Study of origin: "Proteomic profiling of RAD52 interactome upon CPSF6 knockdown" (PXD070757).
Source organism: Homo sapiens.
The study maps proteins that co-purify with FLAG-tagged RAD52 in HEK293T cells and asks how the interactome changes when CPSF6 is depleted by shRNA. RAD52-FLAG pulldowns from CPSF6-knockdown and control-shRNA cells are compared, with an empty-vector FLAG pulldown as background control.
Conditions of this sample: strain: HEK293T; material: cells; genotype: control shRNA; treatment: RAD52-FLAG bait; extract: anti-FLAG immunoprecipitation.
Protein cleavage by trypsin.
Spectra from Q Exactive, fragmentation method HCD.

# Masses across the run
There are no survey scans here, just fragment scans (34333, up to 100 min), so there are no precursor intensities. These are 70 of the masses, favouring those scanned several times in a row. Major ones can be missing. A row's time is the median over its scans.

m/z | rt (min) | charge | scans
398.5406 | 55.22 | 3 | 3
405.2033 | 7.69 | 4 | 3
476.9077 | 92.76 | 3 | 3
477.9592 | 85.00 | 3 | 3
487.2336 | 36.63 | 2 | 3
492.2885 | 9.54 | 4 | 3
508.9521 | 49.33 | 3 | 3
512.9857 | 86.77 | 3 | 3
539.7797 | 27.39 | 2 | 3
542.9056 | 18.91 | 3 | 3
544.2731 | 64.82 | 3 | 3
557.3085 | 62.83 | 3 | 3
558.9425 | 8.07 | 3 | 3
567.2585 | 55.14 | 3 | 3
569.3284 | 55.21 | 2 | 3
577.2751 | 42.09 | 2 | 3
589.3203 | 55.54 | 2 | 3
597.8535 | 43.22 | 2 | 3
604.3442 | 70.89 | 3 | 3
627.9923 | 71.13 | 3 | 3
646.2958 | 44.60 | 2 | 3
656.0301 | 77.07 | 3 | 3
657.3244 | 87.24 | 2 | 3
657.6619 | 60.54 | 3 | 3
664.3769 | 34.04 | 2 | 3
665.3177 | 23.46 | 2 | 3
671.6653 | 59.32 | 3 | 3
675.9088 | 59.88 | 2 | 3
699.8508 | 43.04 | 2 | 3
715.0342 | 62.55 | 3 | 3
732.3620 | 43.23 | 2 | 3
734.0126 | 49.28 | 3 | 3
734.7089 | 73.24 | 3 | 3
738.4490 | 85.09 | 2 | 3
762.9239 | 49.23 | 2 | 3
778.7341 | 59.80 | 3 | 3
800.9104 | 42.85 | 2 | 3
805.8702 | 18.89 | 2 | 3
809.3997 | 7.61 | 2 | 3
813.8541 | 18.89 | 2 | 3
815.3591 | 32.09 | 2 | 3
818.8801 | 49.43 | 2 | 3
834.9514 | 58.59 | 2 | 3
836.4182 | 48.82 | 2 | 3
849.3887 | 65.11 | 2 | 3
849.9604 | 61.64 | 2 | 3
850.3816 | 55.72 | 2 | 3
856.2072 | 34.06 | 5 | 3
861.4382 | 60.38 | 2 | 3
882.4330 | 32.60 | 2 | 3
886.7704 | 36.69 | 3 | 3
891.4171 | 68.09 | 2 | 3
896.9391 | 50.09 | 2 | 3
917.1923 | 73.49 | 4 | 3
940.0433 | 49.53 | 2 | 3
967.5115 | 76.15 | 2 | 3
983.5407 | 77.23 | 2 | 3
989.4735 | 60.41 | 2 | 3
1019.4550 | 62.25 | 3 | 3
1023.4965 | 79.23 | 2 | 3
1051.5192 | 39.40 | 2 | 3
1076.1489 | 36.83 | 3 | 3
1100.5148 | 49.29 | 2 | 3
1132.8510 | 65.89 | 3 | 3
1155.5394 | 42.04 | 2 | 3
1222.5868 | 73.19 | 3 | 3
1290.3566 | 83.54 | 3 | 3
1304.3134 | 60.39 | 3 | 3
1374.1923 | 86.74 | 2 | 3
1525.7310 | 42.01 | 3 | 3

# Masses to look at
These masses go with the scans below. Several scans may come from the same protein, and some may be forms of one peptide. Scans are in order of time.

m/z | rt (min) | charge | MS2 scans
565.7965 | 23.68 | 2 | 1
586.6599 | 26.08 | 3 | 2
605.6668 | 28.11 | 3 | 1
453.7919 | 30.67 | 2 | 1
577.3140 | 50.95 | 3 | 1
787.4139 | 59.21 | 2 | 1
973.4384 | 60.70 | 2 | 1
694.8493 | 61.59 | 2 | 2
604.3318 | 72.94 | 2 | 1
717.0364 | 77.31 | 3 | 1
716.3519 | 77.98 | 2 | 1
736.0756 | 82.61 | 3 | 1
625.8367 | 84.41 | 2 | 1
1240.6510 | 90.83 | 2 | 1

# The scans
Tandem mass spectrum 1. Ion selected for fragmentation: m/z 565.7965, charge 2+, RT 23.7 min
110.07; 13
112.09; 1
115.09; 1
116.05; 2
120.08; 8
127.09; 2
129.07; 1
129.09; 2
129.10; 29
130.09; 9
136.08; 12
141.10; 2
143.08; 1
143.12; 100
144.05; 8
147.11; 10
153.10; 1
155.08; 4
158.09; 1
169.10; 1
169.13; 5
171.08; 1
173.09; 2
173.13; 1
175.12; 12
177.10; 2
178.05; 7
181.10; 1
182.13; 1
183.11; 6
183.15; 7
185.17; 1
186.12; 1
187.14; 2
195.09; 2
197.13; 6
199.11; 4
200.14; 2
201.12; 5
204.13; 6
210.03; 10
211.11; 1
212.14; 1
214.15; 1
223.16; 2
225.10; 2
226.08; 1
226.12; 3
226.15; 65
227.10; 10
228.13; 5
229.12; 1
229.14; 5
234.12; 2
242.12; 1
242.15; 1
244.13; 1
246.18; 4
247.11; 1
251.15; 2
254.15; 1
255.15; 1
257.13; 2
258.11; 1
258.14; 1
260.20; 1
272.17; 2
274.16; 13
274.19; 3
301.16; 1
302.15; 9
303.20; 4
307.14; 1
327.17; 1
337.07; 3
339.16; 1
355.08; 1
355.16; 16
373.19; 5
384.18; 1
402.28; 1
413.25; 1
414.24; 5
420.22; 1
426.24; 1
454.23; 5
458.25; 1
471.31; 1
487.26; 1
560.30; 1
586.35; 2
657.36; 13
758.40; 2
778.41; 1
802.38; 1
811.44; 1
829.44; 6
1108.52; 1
Fragment ions:
- a1, 143.12
- y1-H2O, 129.10
- PEQ internal, 355.16
- y6, 657.36
- a2, 274.16
- y1, 147.11
- y1-NH3, 130.09
- b2, 302.15
- y8, 829.44
- y2, 204.13
- PEQV internal, 454.23
- y4-NH3, 414.24
- b3, 373.19
- y3, 303.20
- y7, 758.40
- y5, 560.30
- y8-H2O, 811.44
- y4-H2O, 413.25
- y2-H2O, 186.12
Matches:
- [+57.0215]-IMATPEQVGK [0.70]

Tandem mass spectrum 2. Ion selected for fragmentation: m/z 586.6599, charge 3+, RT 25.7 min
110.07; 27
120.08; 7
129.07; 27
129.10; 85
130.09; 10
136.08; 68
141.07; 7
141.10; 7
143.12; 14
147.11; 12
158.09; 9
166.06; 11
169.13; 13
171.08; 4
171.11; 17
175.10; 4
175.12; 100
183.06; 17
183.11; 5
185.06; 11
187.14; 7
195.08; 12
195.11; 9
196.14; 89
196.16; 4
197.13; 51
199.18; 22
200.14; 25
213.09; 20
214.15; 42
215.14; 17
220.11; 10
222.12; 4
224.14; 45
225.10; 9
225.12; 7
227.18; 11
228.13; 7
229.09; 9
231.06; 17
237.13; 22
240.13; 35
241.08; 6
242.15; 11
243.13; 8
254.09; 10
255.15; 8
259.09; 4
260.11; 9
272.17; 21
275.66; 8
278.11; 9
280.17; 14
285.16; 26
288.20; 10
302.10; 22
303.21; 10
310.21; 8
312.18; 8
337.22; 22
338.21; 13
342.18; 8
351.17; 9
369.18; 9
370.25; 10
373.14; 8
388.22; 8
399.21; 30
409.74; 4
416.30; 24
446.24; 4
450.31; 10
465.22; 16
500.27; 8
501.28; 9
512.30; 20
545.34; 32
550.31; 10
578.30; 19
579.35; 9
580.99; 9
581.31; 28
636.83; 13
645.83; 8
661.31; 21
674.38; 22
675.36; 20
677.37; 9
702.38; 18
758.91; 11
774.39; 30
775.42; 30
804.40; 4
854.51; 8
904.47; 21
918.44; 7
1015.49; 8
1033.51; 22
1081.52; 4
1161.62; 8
Fragment ions:
- y1, 175.12
- b2-H2O, 224.14
- a2, 214.15
- y4, 545.34
- y6, 775.42
- y9++, 581.31
- y3-NH3++, 200.14
- y3, 416.30
- y8, 1033.51
- b3-H2O, 337.22
- y5, 674.38
- y7, 904.47
- y11++, 702.38
- y10-H2O++, 636.83
- b3-NH3, 338.21
- y12++, 758.91
- b2, 242.15
- b4-H2O, 450.31
- y2, 303.21
- p-NH3+++, 580.99
- b5-H2O, 579.35
- y1-NH3, 158.09
- y9, 1161.62
- y10++, 645.83
- y8-H2O, 1015.49
- LEKE internal, 500.27
- y6++, 388.22
- b2-NH3, 225.12
Matches:
- QIILEKEETEELKR [0.99]

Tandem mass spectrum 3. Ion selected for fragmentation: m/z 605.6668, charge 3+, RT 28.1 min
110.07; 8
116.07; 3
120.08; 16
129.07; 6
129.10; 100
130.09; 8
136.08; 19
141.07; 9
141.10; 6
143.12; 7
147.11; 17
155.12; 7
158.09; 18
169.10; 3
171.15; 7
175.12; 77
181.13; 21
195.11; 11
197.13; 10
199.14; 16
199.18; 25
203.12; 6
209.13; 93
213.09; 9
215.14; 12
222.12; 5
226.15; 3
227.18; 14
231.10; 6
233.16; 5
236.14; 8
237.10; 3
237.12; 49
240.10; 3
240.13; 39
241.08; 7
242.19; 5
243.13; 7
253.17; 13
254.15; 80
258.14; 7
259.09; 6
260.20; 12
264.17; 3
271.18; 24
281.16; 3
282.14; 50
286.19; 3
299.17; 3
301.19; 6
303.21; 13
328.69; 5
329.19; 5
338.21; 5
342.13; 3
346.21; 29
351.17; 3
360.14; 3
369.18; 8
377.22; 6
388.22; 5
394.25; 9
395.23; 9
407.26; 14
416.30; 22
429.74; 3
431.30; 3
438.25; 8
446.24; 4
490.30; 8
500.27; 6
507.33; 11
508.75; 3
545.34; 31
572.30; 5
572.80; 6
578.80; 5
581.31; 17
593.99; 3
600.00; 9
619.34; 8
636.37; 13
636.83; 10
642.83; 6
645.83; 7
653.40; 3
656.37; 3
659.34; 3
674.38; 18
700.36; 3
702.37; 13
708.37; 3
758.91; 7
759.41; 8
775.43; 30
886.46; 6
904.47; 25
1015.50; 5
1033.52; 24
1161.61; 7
Fragment ions: no assignments
Matches: unidentified

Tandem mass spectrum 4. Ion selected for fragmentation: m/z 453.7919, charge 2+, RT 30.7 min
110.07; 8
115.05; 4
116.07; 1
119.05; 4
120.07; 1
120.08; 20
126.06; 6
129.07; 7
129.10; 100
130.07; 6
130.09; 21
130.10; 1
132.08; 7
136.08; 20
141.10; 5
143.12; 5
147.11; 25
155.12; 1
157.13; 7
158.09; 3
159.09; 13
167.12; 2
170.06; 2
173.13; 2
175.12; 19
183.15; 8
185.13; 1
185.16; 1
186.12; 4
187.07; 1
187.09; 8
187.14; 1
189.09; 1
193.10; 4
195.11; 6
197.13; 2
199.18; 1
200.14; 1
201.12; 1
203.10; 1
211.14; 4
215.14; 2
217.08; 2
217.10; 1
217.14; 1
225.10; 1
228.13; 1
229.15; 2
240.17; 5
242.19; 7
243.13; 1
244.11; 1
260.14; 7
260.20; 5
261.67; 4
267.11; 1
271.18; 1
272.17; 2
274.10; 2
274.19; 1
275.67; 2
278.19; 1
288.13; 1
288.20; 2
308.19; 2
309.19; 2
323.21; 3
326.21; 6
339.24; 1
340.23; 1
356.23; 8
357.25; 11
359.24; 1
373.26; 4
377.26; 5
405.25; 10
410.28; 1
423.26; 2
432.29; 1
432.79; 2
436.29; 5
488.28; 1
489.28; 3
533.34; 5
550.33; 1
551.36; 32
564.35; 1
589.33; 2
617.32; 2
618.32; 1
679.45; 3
Fragment ions:
- y1-H2O, 129.10
- y5, 551.36
- y1, 147.11
- y1-NH3, 130.09
- y3, 357.25
- PPPI internal, 405.25
- b3, 356.23
- y2-H2O, 242.19
- y4-H2O, 436.29
- y2, 260.20
- b1, 115.05
- y6, 679.45
- KPP internal, 323.21
- PPI internal, 308.19
- b5++, 275.67
- b2, 228.13
- y6++, 340.23
- y3-H2O, 339.24
- a2, 200.14
- b5, 550.33
Matches:
- [+43.0058]-ALKPPPIK [0.90]

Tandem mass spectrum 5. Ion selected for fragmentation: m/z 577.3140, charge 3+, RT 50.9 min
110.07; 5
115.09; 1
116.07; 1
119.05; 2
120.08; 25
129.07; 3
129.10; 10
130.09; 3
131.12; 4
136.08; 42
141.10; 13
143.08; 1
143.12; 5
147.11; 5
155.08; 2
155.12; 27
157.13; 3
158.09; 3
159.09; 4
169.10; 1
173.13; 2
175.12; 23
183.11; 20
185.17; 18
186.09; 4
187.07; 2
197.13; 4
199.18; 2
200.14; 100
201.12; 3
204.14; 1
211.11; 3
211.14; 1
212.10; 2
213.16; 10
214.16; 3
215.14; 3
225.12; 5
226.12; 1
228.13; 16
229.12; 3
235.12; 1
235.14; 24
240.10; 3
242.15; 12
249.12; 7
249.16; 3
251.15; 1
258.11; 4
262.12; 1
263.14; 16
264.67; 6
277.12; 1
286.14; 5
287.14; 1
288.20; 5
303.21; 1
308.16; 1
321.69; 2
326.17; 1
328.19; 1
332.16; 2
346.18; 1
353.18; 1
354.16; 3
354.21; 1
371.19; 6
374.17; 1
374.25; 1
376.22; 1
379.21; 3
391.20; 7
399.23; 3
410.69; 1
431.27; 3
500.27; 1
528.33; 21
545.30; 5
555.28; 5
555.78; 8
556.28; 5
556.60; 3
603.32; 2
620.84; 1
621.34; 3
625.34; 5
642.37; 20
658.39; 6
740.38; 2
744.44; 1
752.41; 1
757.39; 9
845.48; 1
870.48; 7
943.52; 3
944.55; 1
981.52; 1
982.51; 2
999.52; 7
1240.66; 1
Fragment ions:
- a2, 200.14
- Y immonium, 136.08
- YV-CO internal, 235.14
- y1, 175.12
- y5, 528.33
- y6, 642.37
- VL-CO internal, 185.17
- b2, 228.13
- YV internal, 263.14
- LQ internal, 242.15
- VL internal, 213.16
- y7, 757.39
- y10-NH3++, 555.78
- b3, 391.20
- y8, 870.48
- y9, 999.52
- y5++, 264.67
- LQE internal, 371.19
- y10-H2O++, 555.28
- y6-NH3, 625.34
- QE internal, 258.11
- y7++, 379.21
- y4, 431.27
- LD-CO internal, 201.12
- y1-NH3, 158.09
- b2-NH3, 211.11
- GA internal, 129.07
- LD internal, 229.12
- LQ-CO internal, 214.16
- QE-H2O internal, 240.10
- NP internal, 212.10
- y9-NH3, 982.51
- PG internal, 155.08
- y7-NH3, 740.38
- y6++, 321.69
- IYV internal, 376.22
- y11++, 620.84
- b3-NH3, 374.17
- y2, 303.21
- PGA internal, 226.12
- y3, 374.25
- y9-H2O, 981.52
- LQE-H2O internal, 353.18
- PGAK internal, 354.21
- y11, 1240.66
- y9++, 500.27
Matches:
- NIYVLQELDNPGAKR [0.99]

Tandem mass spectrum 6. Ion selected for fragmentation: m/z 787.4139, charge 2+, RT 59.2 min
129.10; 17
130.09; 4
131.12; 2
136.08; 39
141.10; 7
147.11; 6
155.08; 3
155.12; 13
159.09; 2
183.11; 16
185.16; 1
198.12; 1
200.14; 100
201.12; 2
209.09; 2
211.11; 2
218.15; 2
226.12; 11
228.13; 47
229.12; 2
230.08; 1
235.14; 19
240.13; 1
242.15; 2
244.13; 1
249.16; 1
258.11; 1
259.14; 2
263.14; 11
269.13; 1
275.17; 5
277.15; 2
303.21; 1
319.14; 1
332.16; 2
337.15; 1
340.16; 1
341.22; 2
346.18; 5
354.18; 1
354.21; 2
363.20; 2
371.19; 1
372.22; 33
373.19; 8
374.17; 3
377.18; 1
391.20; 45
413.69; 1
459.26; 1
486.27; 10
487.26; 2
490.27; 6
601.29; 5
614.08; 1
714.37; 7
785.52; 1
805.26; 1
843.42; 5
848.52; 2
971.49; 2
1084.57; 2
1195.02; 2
Compared with scan 5, this peptide measures about 156.11 Da lighter. Recurring here: scan 5's b2 and b3. Moved by the same mass: that scan's y3 to 218.15 (y2 here), y4 to 275.17 (y3 here), y5 to 372.22 (y4 here), y6 to 486.27 (y5 here), y7 to 601.29 (y6 here).
Fragment ions:
- a2, 200.14
- b2, 228.13
- b3, 391.20
- Y immonium, 136.08
- y4, 372.22
- YV-CO internal, 235.14
- y1-H2O, 129.10
- YV internal, 263.14
- PGA internal, 226.12
- y5, 486.27
- b3-H2O, 373.19
- y7, 714.37
- b4, 490.27
- y1, 147.11
- y8, 843.42
- y6, 601.29
- y3, 275.17
- y1-NH3, 130.09
- PG internal, 155.08
- b3-NH3, 374.17
- LQ internal, 242.15
- y2, 218.15
- y10, 1084.57
- IY internal, 277.15
- b2-NH3, 211.11
- a3, 363.20
- VLQ internal, 341.22
- LD internal, 229.12
- y4-H2O, 354.21
- y2-NH3, 201.12
- IY-CO internal, 249.16
- DN internal, 230.08
- LQE internal, 371.19
- NPG internal, 269.13
- QE internal, 258.11
Matches:
- NIYVLQELDNPGAK [0.99]

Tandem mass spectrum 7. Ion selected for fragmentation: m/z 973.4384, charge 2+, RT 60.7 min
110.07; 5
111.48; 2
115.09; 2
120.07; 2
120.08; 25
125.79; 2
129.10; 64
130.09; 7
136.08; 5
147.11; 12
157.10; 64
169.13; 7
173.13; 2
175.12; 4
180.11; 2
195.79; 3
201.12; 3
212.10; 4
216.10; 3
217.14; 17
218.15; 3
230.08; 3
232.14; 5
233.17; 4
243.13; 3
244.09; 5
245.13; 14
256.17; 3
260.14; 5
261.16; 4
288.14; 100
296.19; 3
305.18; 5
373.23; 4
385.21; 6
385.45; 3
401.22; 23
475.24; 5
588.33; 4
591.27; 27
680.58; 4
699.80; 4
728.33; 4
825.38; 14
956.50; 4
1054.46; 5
Fragment ions:
- b2, 288.14
- b1, 157.10
- a1, 129.10
- y6, 591.27
- F immonium, 120.08
- b3, 401.22
- ML-CO internal, 217.14
- y8, 825.38
- ML internal, 245.13
- y1, 147.11
- y1-NH3, 130.09
- y3, 305.18
- y10, 1054.46
- H immonium, 110.07
- NE internal, 244.09
- a2, 260.14
- LF-CO internal, 233.17
- y7, 728.33
- y13++, 699.80
- a3, 373.23
- LF internal, 261.16
- NP internal, 212.10
- TN internal, 216.10
- y2, 218.15
- DN internal, 230.08
- y2-NH3, 201.12
Matches:
- [+43.0058]-IMLFTNEDNPHGNDSAK [0.90]

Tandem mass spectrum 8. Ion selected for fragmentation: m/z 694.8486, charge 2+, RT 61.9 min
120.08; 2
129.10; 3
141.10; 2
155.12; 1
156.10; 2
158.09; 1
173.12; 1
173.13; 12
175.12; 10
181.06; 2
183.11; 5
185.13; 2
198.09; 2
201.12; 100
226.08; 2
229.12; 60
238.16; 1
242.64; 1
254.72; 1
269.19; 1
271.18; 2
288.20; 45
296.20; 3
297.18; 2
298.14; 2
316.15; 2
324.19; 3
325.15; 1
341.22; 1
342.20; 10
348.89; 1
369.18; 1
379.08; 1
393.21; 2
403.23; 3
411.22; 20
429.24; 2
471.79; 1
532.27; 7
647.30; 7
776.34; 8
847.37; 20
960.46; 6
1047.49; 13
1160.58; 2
Fragment ions:
- a2, 201.12
- b2, 229.12
- y2, 288.20
- b4-H2O, 411.22
- y7, 847.37
- y9, 1047.49
- y1, 175.12
- b3, 342.20
- y6, 776.34
- y4, 532.27
- y5, 647.30
- y8, 960.46
- b3-H2O, 324.19
- y3, 403.23
- IA internal, 185.13
- y2-NH3, 271.18
- y10, 1160.58
- b4, 429.24
- y1-NH3, 158.09
Matches:
- DIISIAEDEDLR [0.99]

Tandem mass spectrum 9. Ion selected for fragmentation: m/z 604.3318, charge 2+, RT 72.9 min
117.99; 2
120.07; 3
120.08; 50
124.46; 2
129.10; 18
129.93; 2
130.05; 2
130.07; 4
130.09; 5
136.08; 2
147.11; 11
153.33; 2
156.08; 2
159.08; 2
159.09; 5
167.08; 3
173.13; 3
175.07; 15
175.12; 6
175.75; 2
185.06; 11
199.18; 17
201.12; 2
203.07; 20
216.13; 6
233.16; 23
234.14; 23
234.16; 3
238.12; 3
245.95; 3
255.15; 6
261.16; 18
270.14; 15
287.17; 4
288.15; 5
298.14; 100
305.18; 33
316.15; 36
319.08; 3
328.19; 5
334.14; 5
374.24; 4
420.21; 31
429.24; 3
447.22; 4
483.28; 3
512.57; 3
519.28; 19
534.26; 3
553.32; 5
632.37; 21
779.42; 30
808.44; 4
Fragment ions:
- b3-H2O, 298.14
- F immonium, 120.08
- b3, 316.15
- y3, 305.18
- y4, 420.21
- y7, 779.42
- y2, 234.14
- IF-CO internal, 233.16
- y6, 632.37
- b2, 203.07
- y5, 519.28
- IF internal, 261.16
- y1-H2O, 129.10
- a2, 175.07
- y1, 147.11
- b2-H2O, 185.06
- y2-H2O, 216.13
- LVD internal, 328.19
- y1-NH3, 130.09
- a3, 288.15
- LIF internal, 374.24
- y3-H2O, 287.17
- SL-CO internal, 173.13
- b4, 429.24
- AS internal, 159.08
- SL internal, 201.12
Matches:
- DSLIFLVDASK [0.99]

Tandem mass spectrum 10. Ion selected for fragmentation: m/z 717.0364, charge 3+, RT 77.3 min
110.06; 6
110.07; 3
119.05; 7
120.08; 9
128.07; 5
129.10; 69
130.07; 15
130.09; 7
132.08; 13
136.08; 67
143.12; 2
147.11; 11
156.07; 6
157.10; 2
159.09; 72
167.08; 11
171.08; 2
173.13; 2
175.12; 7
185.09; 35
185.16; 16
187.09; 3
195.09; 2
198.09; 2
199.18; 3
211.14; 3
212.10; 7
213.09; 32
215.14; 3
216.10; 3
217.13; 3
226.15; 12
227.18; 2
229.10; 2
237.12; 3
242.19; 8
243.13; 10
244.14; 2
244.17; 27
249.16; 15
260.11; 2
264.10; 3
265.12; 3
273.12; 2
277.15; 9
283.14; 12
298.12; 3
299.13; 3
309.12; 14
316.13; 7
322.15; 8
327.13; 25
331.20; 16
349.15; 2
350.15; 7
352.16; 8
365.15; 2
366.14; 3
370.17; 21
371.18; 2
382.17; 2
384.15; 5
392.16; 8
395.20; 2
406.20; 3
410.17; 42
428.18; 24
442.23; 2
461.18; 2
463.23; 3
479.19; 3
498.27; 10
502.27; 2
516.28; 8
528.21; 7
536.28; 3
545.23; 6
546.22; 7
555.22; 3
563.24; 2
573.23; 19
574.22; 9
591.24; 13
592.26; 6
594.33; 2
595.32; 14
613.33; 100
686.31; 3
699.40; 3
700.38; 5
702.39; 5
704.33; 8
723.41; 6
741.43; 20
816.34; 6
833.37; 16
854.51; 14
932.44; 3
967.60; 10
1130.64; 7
Fragment ions: no assignments
Matches: unidentified

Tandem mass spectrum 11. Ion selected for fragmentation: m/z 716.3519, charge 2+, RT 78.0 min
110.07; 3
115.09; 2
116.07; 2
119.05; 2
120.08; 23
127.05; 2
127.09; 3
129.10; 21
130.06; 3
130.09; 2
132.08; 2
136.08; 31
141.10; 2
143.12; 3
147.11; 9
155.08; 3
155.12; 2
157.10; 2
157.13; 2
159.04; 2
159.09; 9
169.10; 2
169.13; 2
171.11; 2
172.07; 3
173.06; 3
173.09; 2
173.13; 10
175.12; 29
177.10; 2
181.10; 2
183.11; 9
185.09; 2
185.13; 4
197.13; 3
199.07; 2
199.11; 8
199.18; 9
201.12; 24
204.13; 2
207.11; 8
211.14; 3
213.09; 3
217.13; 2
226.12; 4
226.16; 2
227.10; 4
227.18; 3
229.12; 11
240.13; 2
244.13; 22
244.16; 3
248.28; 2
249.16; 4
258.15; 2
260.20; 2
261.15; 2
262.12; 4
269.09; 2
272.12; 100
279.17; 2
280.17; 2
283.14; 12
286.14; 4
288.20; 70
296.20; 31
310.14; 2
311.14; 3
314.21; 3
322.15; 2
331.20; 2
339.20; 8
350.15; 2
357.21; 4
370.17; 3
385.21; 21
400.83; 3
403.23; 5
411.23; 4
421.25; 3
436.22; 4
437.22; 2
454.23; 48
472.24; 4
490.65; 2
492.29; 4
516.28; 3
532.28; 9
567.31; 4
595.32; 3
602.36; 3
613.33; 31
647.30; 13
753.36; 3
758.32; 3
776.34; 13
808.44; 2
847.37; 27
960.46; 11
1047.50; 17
Relative to scan 8, this peptide measures about 43.01 Da heavier. The peaks in common include that scan's y2, y3, y4, y5, y6, y7, y8 and y9. Moved by the same mass: scan 8's b2 to 272.12, b3 to 385.21, b4 to 472.24.
Fragment ions:
- b2, 272.12
- y2, 288.20
- b4-H2O, 454.23
- IIS-H2O internal, 296.20
- y1, 175.12
- y7, 847.37
- IS internal, 201.12
- a2, 244.13
- b3, 385.21
- y9, 1047.50
- y6, 776.34
- y5, 647.30
- y8, 960.46
- DL internal, 229.12
- IS-CO internal, 173.13
- IS-H2O internal, 183.11
- II-CO internal, 199.18
- y4, 532.28
- y3, 403.23
- b5-H2O, 567.31
- a3, 357.21
- b4, 472.24
- IA internal, 185.13
- II internal, 227.18
- IIS internal, 314.21
- IA-CO internal, 157.13
- b1, 159.04
Matches:
- [+43.0058]-DIISIAEDEDLR [0.90]

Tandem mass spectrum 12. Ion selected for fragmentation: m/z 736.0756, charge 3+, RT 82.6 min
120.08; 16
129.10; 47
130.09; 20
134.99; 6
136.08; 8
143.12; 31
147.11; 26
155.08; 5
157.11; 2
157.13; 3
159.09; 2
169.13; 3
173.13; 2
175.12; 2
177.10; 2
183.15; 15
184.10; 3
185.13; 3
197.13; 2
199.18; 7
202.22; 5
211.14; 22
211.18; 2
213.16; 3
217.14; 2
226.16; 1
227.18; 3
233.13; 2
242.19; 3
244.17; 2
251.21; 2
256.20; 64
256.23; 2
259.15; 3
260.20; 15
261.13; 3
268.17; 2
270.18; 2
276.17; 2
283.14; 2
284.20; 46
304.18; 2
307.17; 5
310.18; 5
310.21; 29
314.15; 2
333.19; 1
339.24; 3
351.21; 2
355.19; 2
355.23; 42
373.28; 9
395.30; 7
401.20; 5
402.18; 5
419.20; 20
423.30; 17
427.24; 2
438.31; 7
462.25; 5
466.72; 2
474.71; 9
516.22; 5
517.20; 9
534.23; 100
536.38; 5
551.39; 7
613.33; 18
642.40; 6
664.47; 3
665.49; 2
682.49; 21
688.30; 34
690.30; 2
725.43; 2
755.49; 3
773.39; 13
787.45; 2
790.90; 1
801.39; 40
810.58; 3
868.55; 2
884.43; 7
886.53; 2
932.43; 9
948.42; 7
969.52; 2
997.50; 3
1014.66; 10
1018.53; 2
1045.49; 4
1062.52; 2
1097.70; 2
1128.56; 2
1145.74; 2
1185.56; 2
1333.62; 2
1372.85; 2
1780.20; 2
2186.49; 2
Fragment ions:
- b4, 534.23
- y1-H2O, 129.10
- b7, 801.39
- b6, 688.30
- PLV internal, 310.21
- y1, 147.11
- y6, 682.49
- y1-NH3, 130.09
- b3, 419.20
- PLVL internal, 423.30
- F immonium, 120.08
- y2, 260.20
- a7, 773.39
- y9, 1014.66
- b4-NH3, 517.20
- b8, 932.43
- y3, 373.28
- KPLV internal, 438.31
- b7++, 401.20
- PLVLL internal, 536.38
- b4-H2O, 516.22
- b3-NH3, 402.18
- y2-H2O, 242.19
- y7, 810.58
- KPL internal, 339.24
- b2, 304.18
- PGL internal, 268.17
- b12-NH3++, 690.30
- b10-CH4SO, 1128.56
- y10-CH4SO, 1097.70
- b8++, 466.72
- GFK internal, 333.19
Matches:
- RFDDPGLMLM[+15.9949]GFKPLVLLK [0.95]

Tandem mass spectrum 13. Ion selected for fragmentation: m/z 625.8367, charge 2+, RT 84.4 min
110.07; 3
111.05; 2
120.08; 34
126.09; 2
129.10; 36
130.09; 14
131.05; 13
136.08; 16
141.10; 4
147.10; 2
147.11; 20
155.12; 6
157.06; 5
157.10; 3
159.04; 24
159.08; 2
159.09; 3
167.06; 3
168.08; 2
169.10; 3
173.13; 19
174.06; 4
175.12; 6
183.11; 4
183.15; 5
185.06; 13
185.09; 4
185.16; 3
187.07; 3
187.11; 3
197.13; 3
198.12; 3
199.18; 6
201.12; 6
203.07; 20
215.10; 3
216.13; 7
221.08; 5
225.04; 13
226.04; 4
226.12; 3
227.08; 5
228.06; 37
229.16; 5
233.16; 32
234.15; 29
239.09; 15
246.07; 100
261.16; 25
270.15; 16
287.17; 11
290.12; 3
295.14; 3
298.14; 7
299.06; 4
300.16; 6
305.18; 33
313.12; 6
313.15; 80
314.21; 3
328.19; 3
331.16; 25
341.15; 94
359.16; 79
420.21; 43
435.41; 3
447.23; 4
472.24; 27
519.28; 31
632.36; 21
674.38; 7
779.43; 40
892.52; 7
Compared with scan 9, the neutral mass is about 43.01 Da heavier. Recurring here: that scan's y1, y2, y3, y4, y5, y6 and y7. Shifted by that mass: that scan's b2 to 246.07, b3 to 359.16, b4 to 472.24.
Fragment ions:
- b2, 246.07
- b3-H2O, 341.15
- b3, 359.16
- y4, 420.21
- y7, 779.43
- b2-H2O, 228.06
- y1-H2O, 129.10
- F immonium, 120.08
- y3, 305.18
- IF-CO internal, 233.16
- y5, 519.28
- y2, 234.15
- b4, 472.24
- a3, 331.16
- IF internal, 261.16
- b1, 159.04
- y6, 632.36
- y1, 147.11
- SL-CO internal, 173.13
- y1-NH3, 130.09
- a1, 131.05
- y3-H2O, 287.17
- y2-H2O, 216.13
- y8, 892.52
- SL internal, 201.12
- SL-H2O internal, 183.11
- LVD internal, 328.19
- SLI internal, 314.21
- VD internal, 215.10
- DA internal, 187.07
- VD-CO internal, 187.11
- AS internal, 159.08
Matches:
- [+43.0058]-DSLIFLVDASK [0.90]

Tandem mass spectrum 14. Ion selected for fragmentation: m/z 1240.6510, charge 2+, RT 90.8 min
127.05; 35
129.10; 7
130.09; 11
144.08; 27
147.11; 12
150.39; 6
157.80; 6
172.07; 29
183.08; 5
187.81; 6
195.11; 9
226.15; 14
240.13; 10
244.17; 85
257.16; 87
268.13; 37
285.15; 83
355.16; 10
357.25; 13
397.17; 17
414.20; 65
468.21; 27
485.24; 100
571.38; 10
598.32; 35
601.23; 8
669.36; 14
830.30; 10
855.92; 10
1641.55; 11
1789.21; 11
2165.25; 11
Fragment ions:
- b4, 485.24
- a2, 257.16
- y2, 244.17
- b2, 285.15
- b3, 414.20
- b2-NH3, 268.13
- b5, 598.32
- b1, 172.07
- a1, 144.08
- b4-NH3, 468.21
- b3-NH3, 397.17
- y2-H2O, 226.15
- b6, 669.36
- y3, 357.25
- y1, 147.11
- y1-NH3, 130.09
- PEQ internal, 355.16
- y5, 571.38
- y1-H2O, 129.10
Matches:
- [+57.0215]-NLEALALDLMEPEQAVDLTLPK [0.35]

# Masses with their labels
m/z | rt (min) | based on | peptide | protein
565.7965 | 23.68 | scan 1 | [+57.0215]-IMATPEQVGK (uncertain) | XRCC6, if the peptide is right
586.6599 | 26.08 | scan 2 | QIILEKEETEELKR | XRCC6
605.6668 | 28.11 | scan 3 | no label | -
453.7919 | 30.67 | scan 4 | [+43.0058]-ALKPPPIK | XRCC6
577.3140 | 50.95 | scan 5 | NIYVLQELDNPGAKR | XRCC6
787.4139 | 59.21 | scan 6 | NIYVLQELDNPGAK | XRCC6
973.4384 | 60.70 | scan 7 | [+43.0058]-IMLFTNEDNPHGNDSAK | XRCC6
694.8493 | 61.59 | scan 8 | DIISIAEDEDLR | XRCC6
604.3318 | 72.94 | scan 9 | DSLIFLVDASK | XRCC6
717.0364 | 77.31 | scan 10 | no label | -
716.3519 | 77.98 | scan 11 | [+43.0058]-DIISIAEDEDLR | XRCC6
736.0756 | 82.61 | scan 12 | RFDDPGLMLM[+15.9949]GFKPLVLLK | XRCC6
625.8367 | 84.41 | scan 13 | [+43.0058]-DSLIFLVDASK | XRCC6
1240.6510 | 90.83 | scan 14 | [+57.0215]-NLEALALDLMEPEQAVDLTLPK (only a guess) | XRCC6, if the peptide is right

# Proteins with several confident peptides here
- Scans 2, 4, 5, 6, 7, 8, 9, 11, 12 and 13: 8 peptides of X-ray repair cross-complementing protein 6 (XRCC6, P12956). These scans cover residues 36-46, 101-115, 166-182, 219-230, 280-287 and 326-357 of its 609 residues. Scans 1 and 14 may belong here too.